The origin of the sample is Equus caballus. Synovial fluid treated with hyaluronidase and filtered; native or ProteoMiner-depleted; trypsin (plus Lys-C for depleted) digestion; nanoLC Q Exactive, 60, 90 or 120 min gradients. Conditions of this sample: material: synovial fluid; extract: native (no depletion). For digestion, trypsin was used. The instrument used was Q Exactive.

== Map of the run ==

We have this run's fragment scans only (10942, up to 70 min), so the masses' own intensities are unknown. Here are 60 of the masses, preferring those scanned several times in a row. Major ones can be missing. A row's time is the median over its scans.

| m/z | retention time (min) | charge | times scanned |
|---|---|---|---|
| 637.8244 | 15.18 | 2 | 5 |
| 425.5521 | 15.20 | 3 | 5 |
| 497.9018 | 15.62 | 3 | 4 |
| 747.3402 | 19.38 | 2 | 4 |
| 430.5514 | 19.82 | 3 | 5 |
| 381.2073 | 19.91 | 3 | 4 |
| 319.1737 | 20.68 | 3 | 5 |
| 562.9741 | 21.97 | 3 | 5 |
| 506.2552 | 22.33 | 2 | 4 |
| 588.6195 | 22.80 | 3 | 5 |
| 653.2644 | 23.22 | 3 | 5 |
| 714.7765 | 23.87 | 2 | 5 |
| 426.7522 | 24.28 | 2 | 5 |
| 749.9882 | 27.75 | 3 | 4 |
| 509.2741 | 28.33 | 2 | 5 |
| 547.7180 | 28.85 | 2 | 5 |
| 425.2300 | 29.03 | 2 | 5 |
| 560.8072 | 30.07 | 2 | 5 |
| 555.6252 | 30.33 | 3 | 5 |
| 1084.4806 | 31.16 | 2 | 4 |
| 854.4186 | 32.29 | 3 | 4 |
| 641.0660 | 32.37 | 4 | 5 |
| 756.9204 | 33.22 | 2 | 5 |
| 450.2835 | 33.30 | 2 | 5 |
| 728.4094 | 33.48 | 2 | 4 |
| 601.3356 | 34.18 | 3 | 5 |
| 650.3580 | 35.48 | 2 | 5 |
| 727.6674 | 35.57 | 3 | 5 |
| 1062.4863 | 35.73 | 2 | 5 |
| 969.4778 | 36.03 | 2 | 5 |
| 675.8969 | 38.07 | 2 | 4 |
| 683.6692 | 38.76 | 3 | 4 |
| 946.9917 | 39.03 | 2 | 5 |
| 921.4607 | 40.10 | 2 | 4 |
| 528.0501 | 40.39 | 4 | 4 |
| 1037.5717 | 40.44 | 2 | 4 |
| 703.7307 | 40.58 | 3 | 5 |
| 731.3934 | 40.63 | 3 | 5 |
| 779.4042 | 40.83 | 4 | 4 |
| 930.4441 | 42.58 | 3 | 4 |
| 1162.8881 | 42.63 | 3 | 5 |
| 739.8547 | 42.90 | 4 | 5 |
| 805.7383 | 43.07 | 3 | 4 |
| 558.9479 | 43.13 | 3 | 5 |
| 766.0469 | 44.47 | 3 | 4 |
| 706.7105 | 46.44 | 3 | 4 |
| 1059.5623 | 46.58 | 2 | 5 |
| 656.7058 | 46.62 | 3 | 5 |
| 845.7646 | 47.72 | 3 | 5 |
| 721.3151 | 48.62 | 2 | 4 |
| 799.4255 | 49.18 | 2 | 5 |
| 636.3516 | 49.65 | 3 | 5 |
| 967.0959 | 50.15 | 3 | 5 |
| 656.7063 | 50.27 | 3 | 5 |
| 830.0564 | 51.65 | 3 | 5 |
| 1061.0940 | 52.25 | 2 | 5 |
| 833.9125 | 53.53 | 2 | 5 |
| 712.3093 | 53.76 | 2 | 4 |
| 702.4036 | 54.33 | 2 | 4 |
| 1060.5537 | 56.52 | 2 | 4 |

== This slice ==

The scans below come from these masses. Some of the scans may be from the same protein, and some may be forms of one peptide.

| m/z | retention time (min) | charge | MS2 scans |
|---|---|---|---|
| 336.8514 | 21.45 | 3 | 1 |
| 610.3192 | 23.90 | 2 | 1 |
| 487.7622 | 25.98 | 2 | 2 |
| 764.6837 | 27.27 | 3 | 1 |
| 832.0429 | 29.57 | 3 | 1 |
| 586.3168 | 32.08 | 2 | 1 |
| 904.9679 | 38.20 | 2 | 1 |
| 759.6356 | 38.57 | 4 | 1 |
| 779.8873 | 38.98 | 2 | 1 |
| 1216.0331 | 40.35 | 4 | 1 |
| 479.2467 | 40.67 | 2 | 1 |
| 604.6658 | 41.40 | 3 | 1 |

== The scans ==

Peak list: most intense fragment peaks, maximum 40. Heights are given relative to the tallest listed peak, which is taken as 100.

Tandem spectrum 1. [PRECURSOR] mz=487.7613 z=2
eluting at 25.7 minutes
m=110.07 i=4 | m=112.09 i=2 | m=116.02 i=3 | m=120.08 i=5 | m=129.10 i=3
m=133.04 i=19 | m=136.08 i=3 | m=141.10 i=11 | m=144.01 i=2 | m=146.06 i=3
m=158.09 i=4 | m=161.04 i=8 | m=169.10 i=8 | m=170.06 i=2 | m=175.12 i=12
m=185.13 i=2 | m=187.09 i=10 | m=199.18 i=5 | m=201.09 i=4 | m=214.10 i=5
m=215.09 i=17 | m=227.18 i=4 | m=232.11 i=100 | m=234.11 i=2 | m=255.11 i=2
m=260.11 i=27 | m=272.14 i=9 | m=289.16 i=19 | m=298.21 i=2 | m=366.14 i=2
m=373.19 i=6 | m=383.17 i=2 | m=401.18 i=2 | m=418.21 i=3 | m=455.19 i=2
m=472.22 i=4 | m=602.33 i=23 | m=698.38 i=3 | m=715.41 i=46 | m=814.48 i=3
Best candidate: C[+57.0215]VLLAENR
Match probability: 0.99
Source protein: Plasminogen (PLG, A0A9L0SQ87)
Peak assignments:
ion	m/z
y1	175.12
y2	289.16
y3	418.21
y5	602.33
y6	715.41
y7	814.48
b2	260.11
b3	373.19
y1-NH3	158.09
y2-NH3	272.14
y3-NH3	401.18
y4-NH3	472.22
y6-NH3	698.38
a1	133.04
a2	232.11
LA internal	185.13
LL-CO internal	199.18
AE internal	201.09
LL internal	227.18
LLA internal	298.21
immonium R-NH3	112.09

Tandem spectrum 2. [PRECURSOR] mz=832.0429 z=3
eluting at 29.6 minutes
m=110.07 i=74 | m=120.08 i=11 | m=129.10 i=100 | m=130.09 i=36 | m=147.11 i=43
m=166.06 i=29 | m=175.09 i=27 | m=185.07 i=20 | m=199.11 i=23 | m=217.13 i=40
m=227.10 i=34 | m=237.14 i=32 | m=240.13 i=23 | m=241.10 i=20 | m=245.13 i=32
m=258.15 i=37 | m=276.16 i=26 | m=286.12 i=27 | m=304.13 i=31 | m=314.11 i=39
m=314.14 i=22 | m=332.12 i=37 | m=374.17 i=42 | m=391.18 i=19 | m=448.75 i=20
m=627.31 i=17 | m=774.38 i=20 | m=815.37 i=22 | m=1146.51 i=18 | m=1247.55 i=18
Best candidate: W[+15.9949]EKPFEPESTTEQDFHVDEK
Match probability: 0.35
Source protein: Serpin family A member 1 (SERPINA1, A0A5F5PRE7), if the peptide is right
Peak assignments:
ion	m/z
y1	147.11
y2	276.16
y3	391.18
y5	627.31
y6	774.38
b2	332.12
b9	1146.51
b10	1247.55
y1-H2O	129.10
y1-NH3	130.09
y2-H2O	258.15
b2-H2O	314.11
b6-H2O	815.37
a1	175.09
a2	304.13
EP-CO internal	199.11
PF-CO internal	217.13
EP internal	227.10
HV internal	237.14
PF internal	245.13
PES internal	314.14
PFE internal	374.17
immonium H	110.07
immonium F	120.08

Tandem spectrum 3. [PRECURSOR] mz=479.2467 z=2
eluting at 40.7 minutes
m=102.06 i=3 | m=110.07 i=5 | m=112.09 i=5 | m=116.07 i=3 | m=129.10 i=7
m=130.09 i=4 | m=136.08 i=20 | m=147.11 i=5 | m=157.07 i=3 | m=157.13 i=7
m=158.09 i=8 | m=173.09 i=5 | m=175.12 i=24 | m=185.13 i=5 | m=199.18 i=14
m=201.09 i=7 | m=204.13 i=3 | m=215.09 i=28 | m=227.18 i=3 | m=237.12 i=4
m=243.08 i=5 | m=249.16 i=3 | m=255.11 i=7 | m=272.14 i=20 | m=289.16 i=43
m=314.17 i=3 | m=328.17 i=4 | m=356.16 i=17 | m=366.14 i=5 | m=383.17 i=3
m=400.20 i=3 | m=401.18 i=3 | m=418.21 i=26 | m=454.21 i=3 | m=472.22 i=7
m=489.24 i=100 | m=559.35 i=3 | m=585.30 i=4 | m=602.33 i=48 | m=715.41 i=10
Compared with scan 1, this peptide measures about 17.03 Da lighter. Recurring here: that scan's y1, y2, y3, y5 and y6. Moved by the same mass: scan 1's b2 to 243.08, b3 to 356.16.
Best candidate: C[+39.9949]VLLAENR
Match probability: 0.75
Source protein: Plasminogen (PLG, A0A9L0SQ87), if the peptide is right
Peak assignments:
ion	m/z
y1	175.12
y2	289.16
y3	418.21
y4	489.24
y5	602.33
y6	715.41
b2	243.08
b3	356.16
y1-NH3	158.09
y2-NH3	272.14
y3-H2O	400.20
y3-NH3	401.18
y4-NH3	472.22
y5-NH3	585.30
a2	215.09
a3	328.17
LA-CO internal	157.13
AE-CO internal	173.09
LA internal	185.13
LL-CO internal	199.18
AE internal	201.09
LL internal	227.18
LAE internal	314.17
immonium E	102.06
immonium R-NH3	112.09

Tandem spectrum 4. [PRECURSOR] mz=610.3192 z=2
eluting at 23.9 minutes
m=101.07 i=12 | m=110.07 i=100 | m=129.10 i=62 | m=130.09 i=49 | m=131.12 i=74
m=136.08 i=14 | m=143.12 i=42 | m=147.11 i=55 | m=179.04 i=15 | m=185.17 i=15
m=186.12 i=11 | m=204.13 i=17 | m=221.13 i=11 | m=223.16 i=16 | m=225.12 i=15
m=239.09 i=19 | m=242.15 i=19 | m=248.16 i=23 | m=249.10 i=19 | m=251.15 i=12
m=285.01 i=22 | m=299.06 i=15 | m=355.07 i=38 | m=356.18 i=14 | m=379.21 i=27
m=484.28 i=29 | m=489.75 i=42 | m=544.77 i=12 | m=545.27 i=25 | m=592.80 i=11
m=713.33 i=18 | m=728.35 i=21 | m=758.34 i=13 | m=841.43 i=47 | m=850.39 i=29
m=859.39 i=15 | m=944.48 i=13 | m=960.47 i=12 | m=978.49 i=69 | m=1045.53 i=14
Best candidate: LQHLEDTLTK, carrying a sodium ion in place of a proton (+21.982 Da) at an undetermined site
Match probability: 0.90
Source protein: Serpin family A member 1 (SERPINA1, A0A5F5PRE7)
Peak assignments:
ion	m/z
y1	147.11
y2	248.16
y6	728.35
y7	841.43
y8	978.49
y8++	489.75
b2	242.15
b3	379.21
b6	758.34
b7	859.39
y1-H2O	129.10
y1-NH3	130.09
y8-H2O	960.47
y9-H2O++	544.77
y9-NH3++	545.27
b2-NH3	225.12
HL-CO internal	223.16
HL internal	251.15
immonium Q	101.07
immonium H	110.07

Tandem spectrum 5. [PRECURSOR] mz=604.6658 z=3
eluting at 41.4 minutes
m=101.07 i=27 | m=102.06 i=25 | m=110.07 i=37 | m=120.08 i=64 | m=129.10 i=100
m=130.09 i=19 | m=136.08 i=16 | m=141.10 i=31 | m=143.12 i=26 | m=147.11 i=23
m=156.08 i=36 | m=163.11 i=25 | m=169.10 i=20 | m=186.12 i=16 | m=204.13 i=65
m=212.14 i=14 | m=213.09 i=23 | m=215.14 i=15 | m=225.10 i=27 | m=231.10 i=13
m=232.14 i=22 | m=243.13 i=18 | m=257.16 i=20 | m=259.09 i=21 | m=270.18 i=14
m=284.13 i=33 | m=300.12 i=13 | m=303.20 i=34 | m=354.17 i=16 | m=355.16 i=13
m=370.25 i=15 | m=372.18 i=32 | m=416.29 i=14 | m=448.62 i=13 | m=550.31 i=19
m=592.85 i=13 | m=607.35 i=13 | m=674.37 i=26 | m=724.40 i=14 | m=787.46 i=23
Best candidate: [+57.0215]-AKLPDAAATELEELVGK
Match probability: 0.65
Close rivals: AK[+57.0215]LPDAAATELEELVGK (0.10)
Too few site-determining ions to place the modification firmly.
Source protein: Vitamin D-binding protein (GC, F6T0P6), if the peptide is right
Peak assignments for the first candidate:
ion	m/z
y1	147.11
y2	204.13
y3	303.20
y4	416.29
y6	674.37
y7	787.46
b2	257.16
b3	370.25
b7	724.40
y1-H2O	129.10
y1-NH3	130.09
y2-H2O	186.12
a1	101.07
LVG internal	270.18
PDA internal	284.13
ELE-H2O internal	354.17
PDAA internal	355.16
ELE internal	372.18
immonium E	102.06

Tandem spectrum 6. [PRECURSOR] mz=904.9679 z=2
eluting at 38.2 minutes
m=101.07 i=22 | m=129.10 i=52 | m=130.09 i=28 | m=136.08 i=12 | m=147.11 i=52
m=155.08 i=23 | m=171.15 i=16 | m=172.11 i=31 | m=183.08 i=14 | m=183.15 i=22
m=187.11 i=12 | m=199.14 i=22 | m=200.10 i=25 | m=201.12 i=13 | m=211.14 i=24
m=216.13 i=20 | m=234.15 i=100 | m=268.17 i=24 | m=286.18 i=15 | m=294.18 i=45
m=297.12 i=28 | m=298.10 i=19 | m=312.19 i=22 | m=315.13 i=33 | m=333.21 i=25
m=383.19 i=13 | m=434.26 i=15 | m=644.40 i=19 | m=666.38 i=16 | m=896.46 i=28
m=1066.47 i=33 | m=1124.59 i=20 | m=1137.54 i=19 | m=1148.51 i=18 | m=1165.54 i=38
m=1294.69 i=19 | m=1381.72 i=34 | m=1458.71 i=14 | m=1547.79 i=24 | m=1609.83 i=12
Best candidate: QADLSGITEEVPLTVSK with a sodium ion in place of a proton (+21.982 Da); the site is not settled
Match probability: 0.90
Source protein: Serpin family A member 1 (SERPINA1, A0A5F5PRE7)
Peak assignments:
ion	m/z
y1	147.11
y2	234.15
y3	333.21
y4	434.26
y6	644.40
y10	1124.59
y12	1294.69
y13	1381.72
y15	1609.83
b2	200.10
b3	315.13
b10	1066.47
b11	1165.54
y1-H2O	129.10
y1-NH3	130.09
y2-H2O	216.13
b2-NH3	183.08
b3-H2O	297.12
b3-NH3	298.10
b11-NH3	1148.51
b14-H2O	1458.71
a1	101.07
a2	172.11
a11	1137.54
p-NH3++	896.46
PL-CO internal	183.15
VS internal	187.11
LS internal	201.12
PL internal	211.14
PLT-H2O internal	294.18
PLT internal	312.19

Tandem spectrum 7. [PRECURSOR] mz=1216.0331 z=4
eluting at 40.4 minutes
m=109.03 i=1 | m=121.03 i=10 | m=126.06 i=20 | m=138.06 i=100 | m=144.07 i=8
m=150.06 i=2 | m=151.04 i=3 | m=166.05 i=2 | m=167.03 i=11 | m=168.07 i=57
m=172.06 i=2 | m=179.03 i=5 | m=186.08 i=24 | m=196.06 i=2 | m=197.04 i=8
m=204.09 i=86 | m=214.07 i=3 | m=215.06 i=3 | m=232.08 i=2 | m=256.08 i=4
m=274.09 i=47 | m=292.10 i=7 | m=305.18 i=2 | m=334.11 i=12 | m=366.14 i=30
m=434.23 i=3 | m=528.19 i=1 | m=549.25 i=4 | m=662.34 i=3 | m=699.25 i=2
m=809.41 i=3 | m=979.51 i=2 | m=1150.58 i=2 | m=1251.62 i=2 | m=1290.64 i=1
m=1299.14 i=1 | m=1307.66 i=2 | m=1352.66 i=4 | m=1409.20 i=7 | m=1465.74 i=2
Best candidate: VLN[+2245.7990]HSDNQLQLTTGNGLFIDESAK selected as M+1
Match probability: 0.90
Source protein: a variant or close relative of Serpin family A member 1 (SERPINA1, A0A5F5PRE7)
Peak assignments:
ion	m/z
y3	305.18
y4	434.23
y5	549.25
y6	662.34
y7	809.41
y9	979.51
y11	1150.58
y12	1251.62
y13	1352.66
y14	1465.74
HexNAc fragment	138.06
HexNAc fragment	144.07
HexNAc-2H2O	168.07
HexNAc-H2O	186.08
HexNAc	204.09
NeuAc-H2O	274.09
NeuAc	292.10
HexHexNAc	366.14
Hex2HexNAc	528.19
Y0++	1307.66
Y1++	1409.20

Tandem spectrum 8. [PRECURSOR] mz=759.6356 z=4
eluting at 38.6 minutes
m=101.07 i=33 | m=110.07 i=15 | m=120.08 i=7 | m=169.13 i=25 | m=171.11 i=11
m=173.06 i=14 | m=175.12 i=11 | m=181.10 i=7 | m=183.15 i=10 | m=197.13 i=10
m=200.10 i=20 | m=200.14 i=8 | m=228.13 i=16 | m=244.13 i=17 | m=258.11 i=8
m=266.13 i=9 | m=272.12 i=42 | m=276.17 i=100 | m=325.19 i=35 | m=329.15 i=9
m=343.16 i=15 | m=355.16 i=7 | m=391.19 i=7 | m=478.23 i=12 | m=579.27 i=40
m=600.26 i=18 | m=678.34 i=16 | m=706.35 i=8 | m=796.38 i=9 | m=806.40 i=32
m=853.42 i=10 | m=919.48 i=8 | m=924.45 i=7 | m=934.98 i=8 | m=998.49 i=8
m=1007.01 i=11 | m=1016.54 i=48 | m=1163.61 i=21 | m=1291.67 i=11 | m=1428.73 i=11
Best candidate: DGVAQEPVQVGSPTIEHQFPLGAVTSDTR
Match probability: 0.99
Source protein: Alpha-1-B glycoprotein (A1BG, F6VJR6)
Peak assignments:
ion	m/z
y1	175.12
y2	276.17
y3	391.19
y4	478.23
y5	579.27
y6	678.34
y8	806.40
y9	919.48
y10	1016.54
y11	1163.61
y12	1291.67
y13	1428.73
y17++	934.98
y19++	1007.01
b2	173.06
b3	272.12
b4	343.16
b6	600.26
b8	796.38
b9	924.45
y13-NH3++	706.35
y19-NH3++	998.49
a3	244.13
PV-CO internal	169.13
VA internal	171.11
PV internal	197.13
AQ internal	200.10
VQ-CO internal	200.14
VQ internal	228.13
QE internal	258.11
HQ internal	266.13
PVQ internal	325.19
AQE internal	329.15
QEP internal	355.16
immonium Q	101.07
immonium H	110.07
immonium F	120.08

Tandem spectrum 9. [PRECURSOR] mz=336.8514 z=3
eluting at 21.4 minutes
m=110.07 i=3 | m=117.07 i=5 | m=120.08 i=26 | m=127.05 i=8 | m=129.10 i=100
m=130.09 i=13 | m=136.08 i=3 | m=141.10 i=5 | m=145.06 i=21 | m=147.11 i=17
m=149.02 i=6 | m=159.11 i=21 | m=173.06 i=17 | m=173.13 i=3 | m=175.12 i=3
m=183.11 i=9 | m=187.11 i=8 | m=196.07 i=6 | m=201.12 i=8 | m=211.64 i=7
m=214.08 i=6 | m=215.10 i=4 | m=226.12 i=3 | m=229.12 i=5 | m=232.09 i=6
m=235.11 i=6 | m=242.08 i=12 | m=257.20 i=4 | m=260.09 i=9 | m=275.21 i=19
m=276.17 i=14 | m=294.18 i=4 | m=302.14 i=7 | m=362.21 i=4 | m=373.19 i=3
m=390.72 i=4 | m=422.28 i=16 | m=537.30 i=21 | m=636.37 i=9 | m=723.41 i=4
Best candidate: LDGSVDFKK
Match probability: 0.99
Source protein: Fibrinogen gamma chain (FGG, F6W2Y1)
Peak assignments:
ion	m/z
y1	147.11
y2	275.21
y3	422.28
y3++	211.64
y4	537.30
y5	636.37
y6	723.41
y6++	362.21
y7++	390.72
b2	229.12
y1-H2O	129.10
y1-NH3	130.09
y2-H2O	257.20
a2	201.12
DGS-H2O internal	242.08
DGS internal	260.09
SVD internal	302.14
immonium F	120.08

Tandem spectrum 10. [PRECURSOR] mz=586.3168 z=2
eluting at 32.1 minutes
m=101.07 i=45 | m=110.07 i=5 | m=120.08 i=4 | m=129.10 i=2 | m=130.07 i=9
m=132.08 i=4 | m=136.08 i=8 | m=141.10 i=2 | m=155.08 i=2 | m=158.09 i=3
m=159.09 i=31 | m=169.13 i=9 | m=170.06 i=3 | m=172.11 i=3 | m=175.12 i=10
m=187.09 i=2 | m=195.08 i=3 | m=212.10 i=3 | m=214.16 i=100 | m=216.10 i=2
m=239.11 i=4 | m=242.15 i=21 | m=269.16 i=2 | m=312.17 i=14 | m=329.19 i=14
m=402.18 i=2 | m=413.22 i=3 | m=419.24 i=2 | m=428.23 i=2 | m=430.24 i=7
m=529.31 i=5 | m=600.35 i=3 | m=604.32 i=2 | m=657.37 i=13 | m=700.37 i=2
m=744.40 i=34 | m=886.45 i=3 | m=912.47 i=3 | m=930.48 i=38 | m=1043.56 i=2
Best candidate: [+57.0215]-ALWSGAVTPGR
Match probability: 0.85
Source protein: Alpha-1-B glycoprotein (A1BG, F6VJR6)
Peak assignments:
ion	m/z
y1	175.12
y3	329.19
y4	430.24
y5	529.31
y6	600.35
y7	657.37
y8	744.40
y9	930.48
y10	1043.56
b2	242.15
b3	428.23
y1-NH3	158.09
y3-NH3	312.17
y4-NH3	413.22
y9-H2O	912.47
a1	101.07
a2	214.16
PG internal	155.08
SGA internal	216.10
WSGA internal	402.18
immonium W	159.09

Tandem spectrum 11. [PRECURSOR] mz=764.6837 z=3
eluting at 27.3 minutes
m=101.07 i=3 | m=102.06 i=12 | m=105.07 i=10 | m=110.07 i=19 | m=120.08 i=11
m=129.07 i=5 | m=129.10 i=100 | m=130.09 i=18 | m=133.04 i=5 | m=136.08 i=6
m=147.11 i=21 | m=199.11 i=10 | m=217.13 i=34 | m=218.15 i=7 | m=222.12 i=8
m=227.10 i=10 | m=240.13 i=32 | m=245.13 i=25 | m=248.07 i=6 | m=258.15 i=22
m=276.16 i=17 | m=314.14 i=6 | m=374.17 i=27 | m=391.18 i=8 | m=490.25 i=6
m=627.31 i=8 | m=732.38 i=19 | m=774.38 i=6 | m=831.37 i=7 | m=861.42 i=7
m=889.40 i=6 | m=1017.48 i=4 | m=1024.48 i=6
Best candidate: EKPFEPESTTEQDFHVDEK
Match probability: 0.99
Source protein: Serpin family A member 1 (SERPINA1, A0A5F5PRE7)
Peak assignments:
ion	m/z
y1	147.11
y2	276.16
y3	391.18
y4	490.25
y5	627.31
y6	774.38
y7	889.40
y14++	831.37
b2	258.15
y1-H2O	129.10
y1-NH3	130.09
b2-H2O	240.13
a1	102.06
EP-CO internal	199.11
PF-CO internal	217.13
EP internal	227.10
PF internal	245.13
PES internal	314.14
PFE internal	374.17
immonium Q	101.07
immonium H	110.07
immonium F	120.08

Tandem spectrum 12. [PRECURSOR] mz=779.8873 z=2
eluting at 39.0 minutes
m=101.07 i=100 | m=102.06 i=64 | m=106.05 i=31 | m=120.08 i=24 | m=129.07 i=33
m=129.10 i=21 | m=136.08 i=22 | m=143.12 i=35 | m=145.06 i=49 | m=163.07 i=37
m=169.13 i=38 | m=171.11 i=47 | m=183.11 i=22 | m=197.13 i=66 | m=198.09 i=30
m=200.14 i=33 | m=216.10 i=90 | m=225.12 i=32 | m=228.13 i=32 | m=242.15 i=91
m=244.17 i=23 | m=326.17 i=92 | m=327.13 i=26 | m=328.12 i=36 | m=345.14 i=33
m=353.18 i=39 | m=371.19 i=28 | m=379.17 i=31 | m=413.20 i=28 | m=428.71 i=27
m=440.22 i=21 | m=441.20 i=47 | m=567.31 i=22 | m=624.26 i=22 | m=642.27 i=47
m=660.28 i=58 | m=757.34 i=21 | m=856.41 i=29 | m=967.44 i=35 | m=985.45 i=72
Best candidate: QSELSDPVELQVAGS
Match probability: 0.99
Source protein: Alpha-1-B glycoprotein (A1BG, F6VJR6)
Peak assignments:
ion	m/z
y1	106.05
y2	163.07
b2	216.10
b3	345.14
b6	660.28
b7	757.34
b8	856.41
b9	985.45
y2-H2O	145.06
b2-H2O	198.09
b3-H2O	327.13
b3-NH3	328.12
b4-H2O	440.22
b4-NH3	441.20
b6-H2O	642.27
b9-H2O	967.44
a1	101.07
AG internal	129.07
VA-CO internal	143.12
PV-CO internal	169.13
VA internal	171.11
PV internal	197.13
QV-CO internal	200.14
QV internal	228.13
LQ internal	242.15
PVE internal	326.17
ELQ-H2O internal	353.18
ELQ internal	371.19
LSDP internal	413.20
PVELQ internal	567.31
immonium E	102.06

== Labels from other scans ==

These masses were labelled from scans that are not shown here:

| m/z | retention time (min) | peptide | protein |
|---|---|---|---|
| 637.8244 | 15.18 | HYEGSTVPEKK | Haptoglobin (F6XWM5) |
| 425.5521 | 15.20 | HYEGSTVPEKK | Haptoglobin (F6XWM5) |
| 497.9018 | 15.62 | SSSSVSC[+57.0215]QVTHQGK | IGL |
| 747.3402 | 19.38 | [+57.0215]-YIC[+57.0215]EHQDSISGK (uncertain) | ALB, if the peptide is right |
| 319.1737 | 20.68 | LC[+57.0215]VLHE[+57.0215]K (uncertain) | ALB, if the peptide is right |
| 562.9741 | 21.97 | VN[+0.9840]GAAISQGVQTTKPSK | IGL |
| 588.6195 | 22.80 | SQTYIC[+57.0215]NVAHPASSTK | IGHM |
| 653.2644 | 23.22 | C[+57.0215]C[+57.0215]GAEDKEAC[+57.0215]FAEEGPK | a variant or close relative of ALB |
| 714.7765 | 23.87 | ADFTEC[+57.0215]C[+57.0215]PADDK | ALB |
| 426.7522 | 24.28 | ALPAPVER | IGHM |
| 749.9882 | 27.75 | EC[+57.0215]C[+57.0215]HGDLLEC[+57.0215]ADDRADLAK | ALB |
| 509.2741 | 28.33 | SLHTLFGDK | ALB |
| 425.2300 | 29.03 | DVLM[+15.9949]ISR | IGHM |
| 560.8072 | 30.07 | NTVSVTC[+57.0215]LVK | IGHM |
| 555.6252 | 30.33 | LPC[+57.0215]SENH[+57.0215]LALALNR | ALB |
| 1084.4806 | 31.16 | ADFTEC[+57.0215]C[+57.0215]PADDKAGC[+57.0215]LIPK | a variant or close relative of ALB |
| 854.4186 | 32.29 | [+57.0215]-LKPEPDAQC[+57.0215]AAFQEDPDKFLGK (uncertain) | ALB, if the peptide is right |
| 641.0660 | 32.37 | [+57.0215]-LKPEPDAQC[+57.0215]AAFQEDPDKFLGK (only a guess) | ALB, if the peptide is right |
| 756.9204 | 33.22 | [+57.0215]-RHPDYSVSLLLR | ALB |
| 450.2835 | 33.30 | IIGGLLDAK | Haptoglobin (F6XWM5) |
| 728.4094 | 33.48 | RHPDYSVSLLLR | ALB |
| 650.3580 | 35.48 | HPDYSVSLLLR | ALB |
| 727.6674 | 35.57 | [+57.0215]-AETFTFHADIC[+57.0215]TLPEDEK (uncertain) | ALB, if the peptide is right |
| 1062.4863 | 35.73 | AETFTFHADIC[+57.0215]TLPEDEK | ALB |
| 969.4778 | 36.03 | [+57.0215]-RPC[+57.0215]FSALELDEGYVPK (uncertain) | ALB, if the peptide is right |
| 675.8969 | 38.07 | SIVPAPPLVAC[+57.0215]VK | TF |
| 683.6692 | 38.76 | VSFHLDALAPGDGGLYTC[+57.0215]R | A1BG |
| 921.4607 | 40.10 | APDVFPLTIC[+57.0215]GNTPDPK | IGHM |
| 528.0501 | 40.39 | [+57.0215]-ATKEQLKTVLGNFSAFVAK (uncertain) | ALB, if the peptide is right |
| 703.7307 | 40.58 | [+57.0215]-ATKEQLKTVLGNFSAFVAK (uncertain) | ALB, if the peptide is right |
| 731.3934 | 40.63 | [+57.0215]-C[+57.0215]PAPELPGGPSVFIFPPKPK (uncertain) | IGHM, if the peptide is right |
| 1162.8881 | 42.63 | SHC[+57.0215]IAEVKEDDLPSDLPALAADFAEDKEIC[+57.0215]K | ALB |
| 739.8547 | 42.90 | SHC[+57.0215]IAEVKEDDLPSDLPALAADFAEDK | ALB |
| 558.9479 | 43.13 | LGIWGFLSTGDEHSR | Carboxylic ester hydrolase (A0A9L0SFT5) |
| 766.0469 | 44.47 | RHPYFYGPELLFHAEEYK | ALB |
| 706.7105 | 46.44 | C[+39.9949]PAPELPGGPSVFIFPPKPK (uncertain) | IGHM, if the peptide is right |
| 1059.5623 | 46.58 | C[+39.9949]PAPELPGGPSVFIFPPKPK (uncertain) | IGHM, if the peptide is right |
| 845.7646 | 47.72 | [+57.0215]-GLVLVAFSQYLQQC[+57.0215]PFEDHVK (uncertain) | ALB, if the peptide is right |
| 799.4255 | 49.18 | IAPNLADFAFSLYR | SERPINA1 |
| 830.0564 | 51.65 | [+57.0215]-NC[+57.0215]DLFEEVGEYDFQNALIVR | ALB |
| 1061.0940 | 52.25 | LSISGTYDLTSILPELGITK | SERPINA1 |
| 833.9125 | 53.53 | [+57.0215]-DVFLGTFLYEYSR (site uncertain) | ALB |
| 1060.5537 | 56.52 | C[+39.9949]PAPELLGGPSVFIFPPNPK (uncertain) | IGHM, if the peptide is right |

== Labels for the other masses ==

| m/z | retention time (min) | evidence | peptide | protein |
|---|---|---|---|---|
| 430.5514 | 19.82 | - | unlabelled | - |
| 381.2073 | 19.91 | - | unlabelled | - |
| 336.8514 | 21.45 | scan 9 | LDGSVDFKK | FGG |
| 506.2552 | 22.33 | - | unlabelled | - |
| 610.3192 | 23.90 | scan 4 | LQHLEDTLTK with a sodium ion in place of a proton (+21.982 Da) (unlocalised) | SERPINA1 |
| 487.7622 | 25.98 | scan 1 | C[+57.0215]VLLAENR | PLG |
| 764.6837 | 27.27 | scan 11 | EKPFEPESTTEQDFHVDEK | SERPINA1 |
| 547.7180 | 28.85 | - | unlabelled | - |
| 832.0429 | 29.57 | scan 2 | W[+15.9949]EKPFEPESTTEQDFHVDEK (only a guess) | SERPINA1, if the peptide is right |
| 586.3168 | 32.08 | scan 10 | [+57.0215]-ALWSGAVTPGR | A1BG |
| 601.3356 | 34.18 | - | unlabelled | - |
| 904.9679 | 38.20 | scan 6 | QADLSGITEEVPLTVSK with a sodium ion in place of a proton (+21.982 Da) (unlocalised) | SERPINA1 |
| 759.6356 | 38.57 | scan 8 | DGVAQEPVQVGSPTIEHQFPLGAVTSDTR | A1BG |
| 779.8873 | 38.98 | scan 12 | QSELSDPVELQVAGS | A1BG |
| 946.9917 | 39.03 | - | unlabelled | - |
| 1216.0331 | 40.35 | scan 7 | VLN[+2245.7990]HSDNQLQLTTGNGLFIDESAK selected as M+1 | a variant or close relative of SERPINA1 |
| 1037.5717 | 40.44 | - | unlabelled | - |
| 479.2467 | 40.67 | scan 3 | C[+39.9949]VLLAENR (uncertain) | PLG, if the peptide is right |
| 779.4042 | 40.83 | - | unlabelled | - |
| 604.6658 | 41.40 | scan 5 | [+57.0215]-AKLPDAAATELEELVGK (uncertain) | Vitamin D-binding protein (F6T0P6), if the peptide is right |
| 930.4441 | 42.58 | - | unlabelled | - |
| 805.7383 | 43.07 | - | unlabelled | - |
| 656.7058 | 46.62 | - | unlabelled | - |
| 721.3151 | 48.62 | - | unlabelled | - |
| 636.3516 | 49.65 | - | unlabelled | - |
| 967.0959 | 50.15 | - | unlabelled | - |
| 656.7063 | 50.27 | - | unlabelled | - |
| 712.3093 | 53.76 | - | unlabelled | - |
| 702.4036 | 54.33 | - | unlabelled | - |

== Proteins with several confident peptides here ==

- Scans 4, 6, 7 and 11: 4 peptides of Serpin family A member 1 (SERPINA1, A0A5F5PRE7) or of its close relatives. Scan 2 may belong here too.
- Scans 8, 10 and 12: 3 peptides of Alpha-1-B glycoprotein (A1BG, F6VJR6). These scans cover residues 63-91, 417-427 and 492-506 of its 506 residues.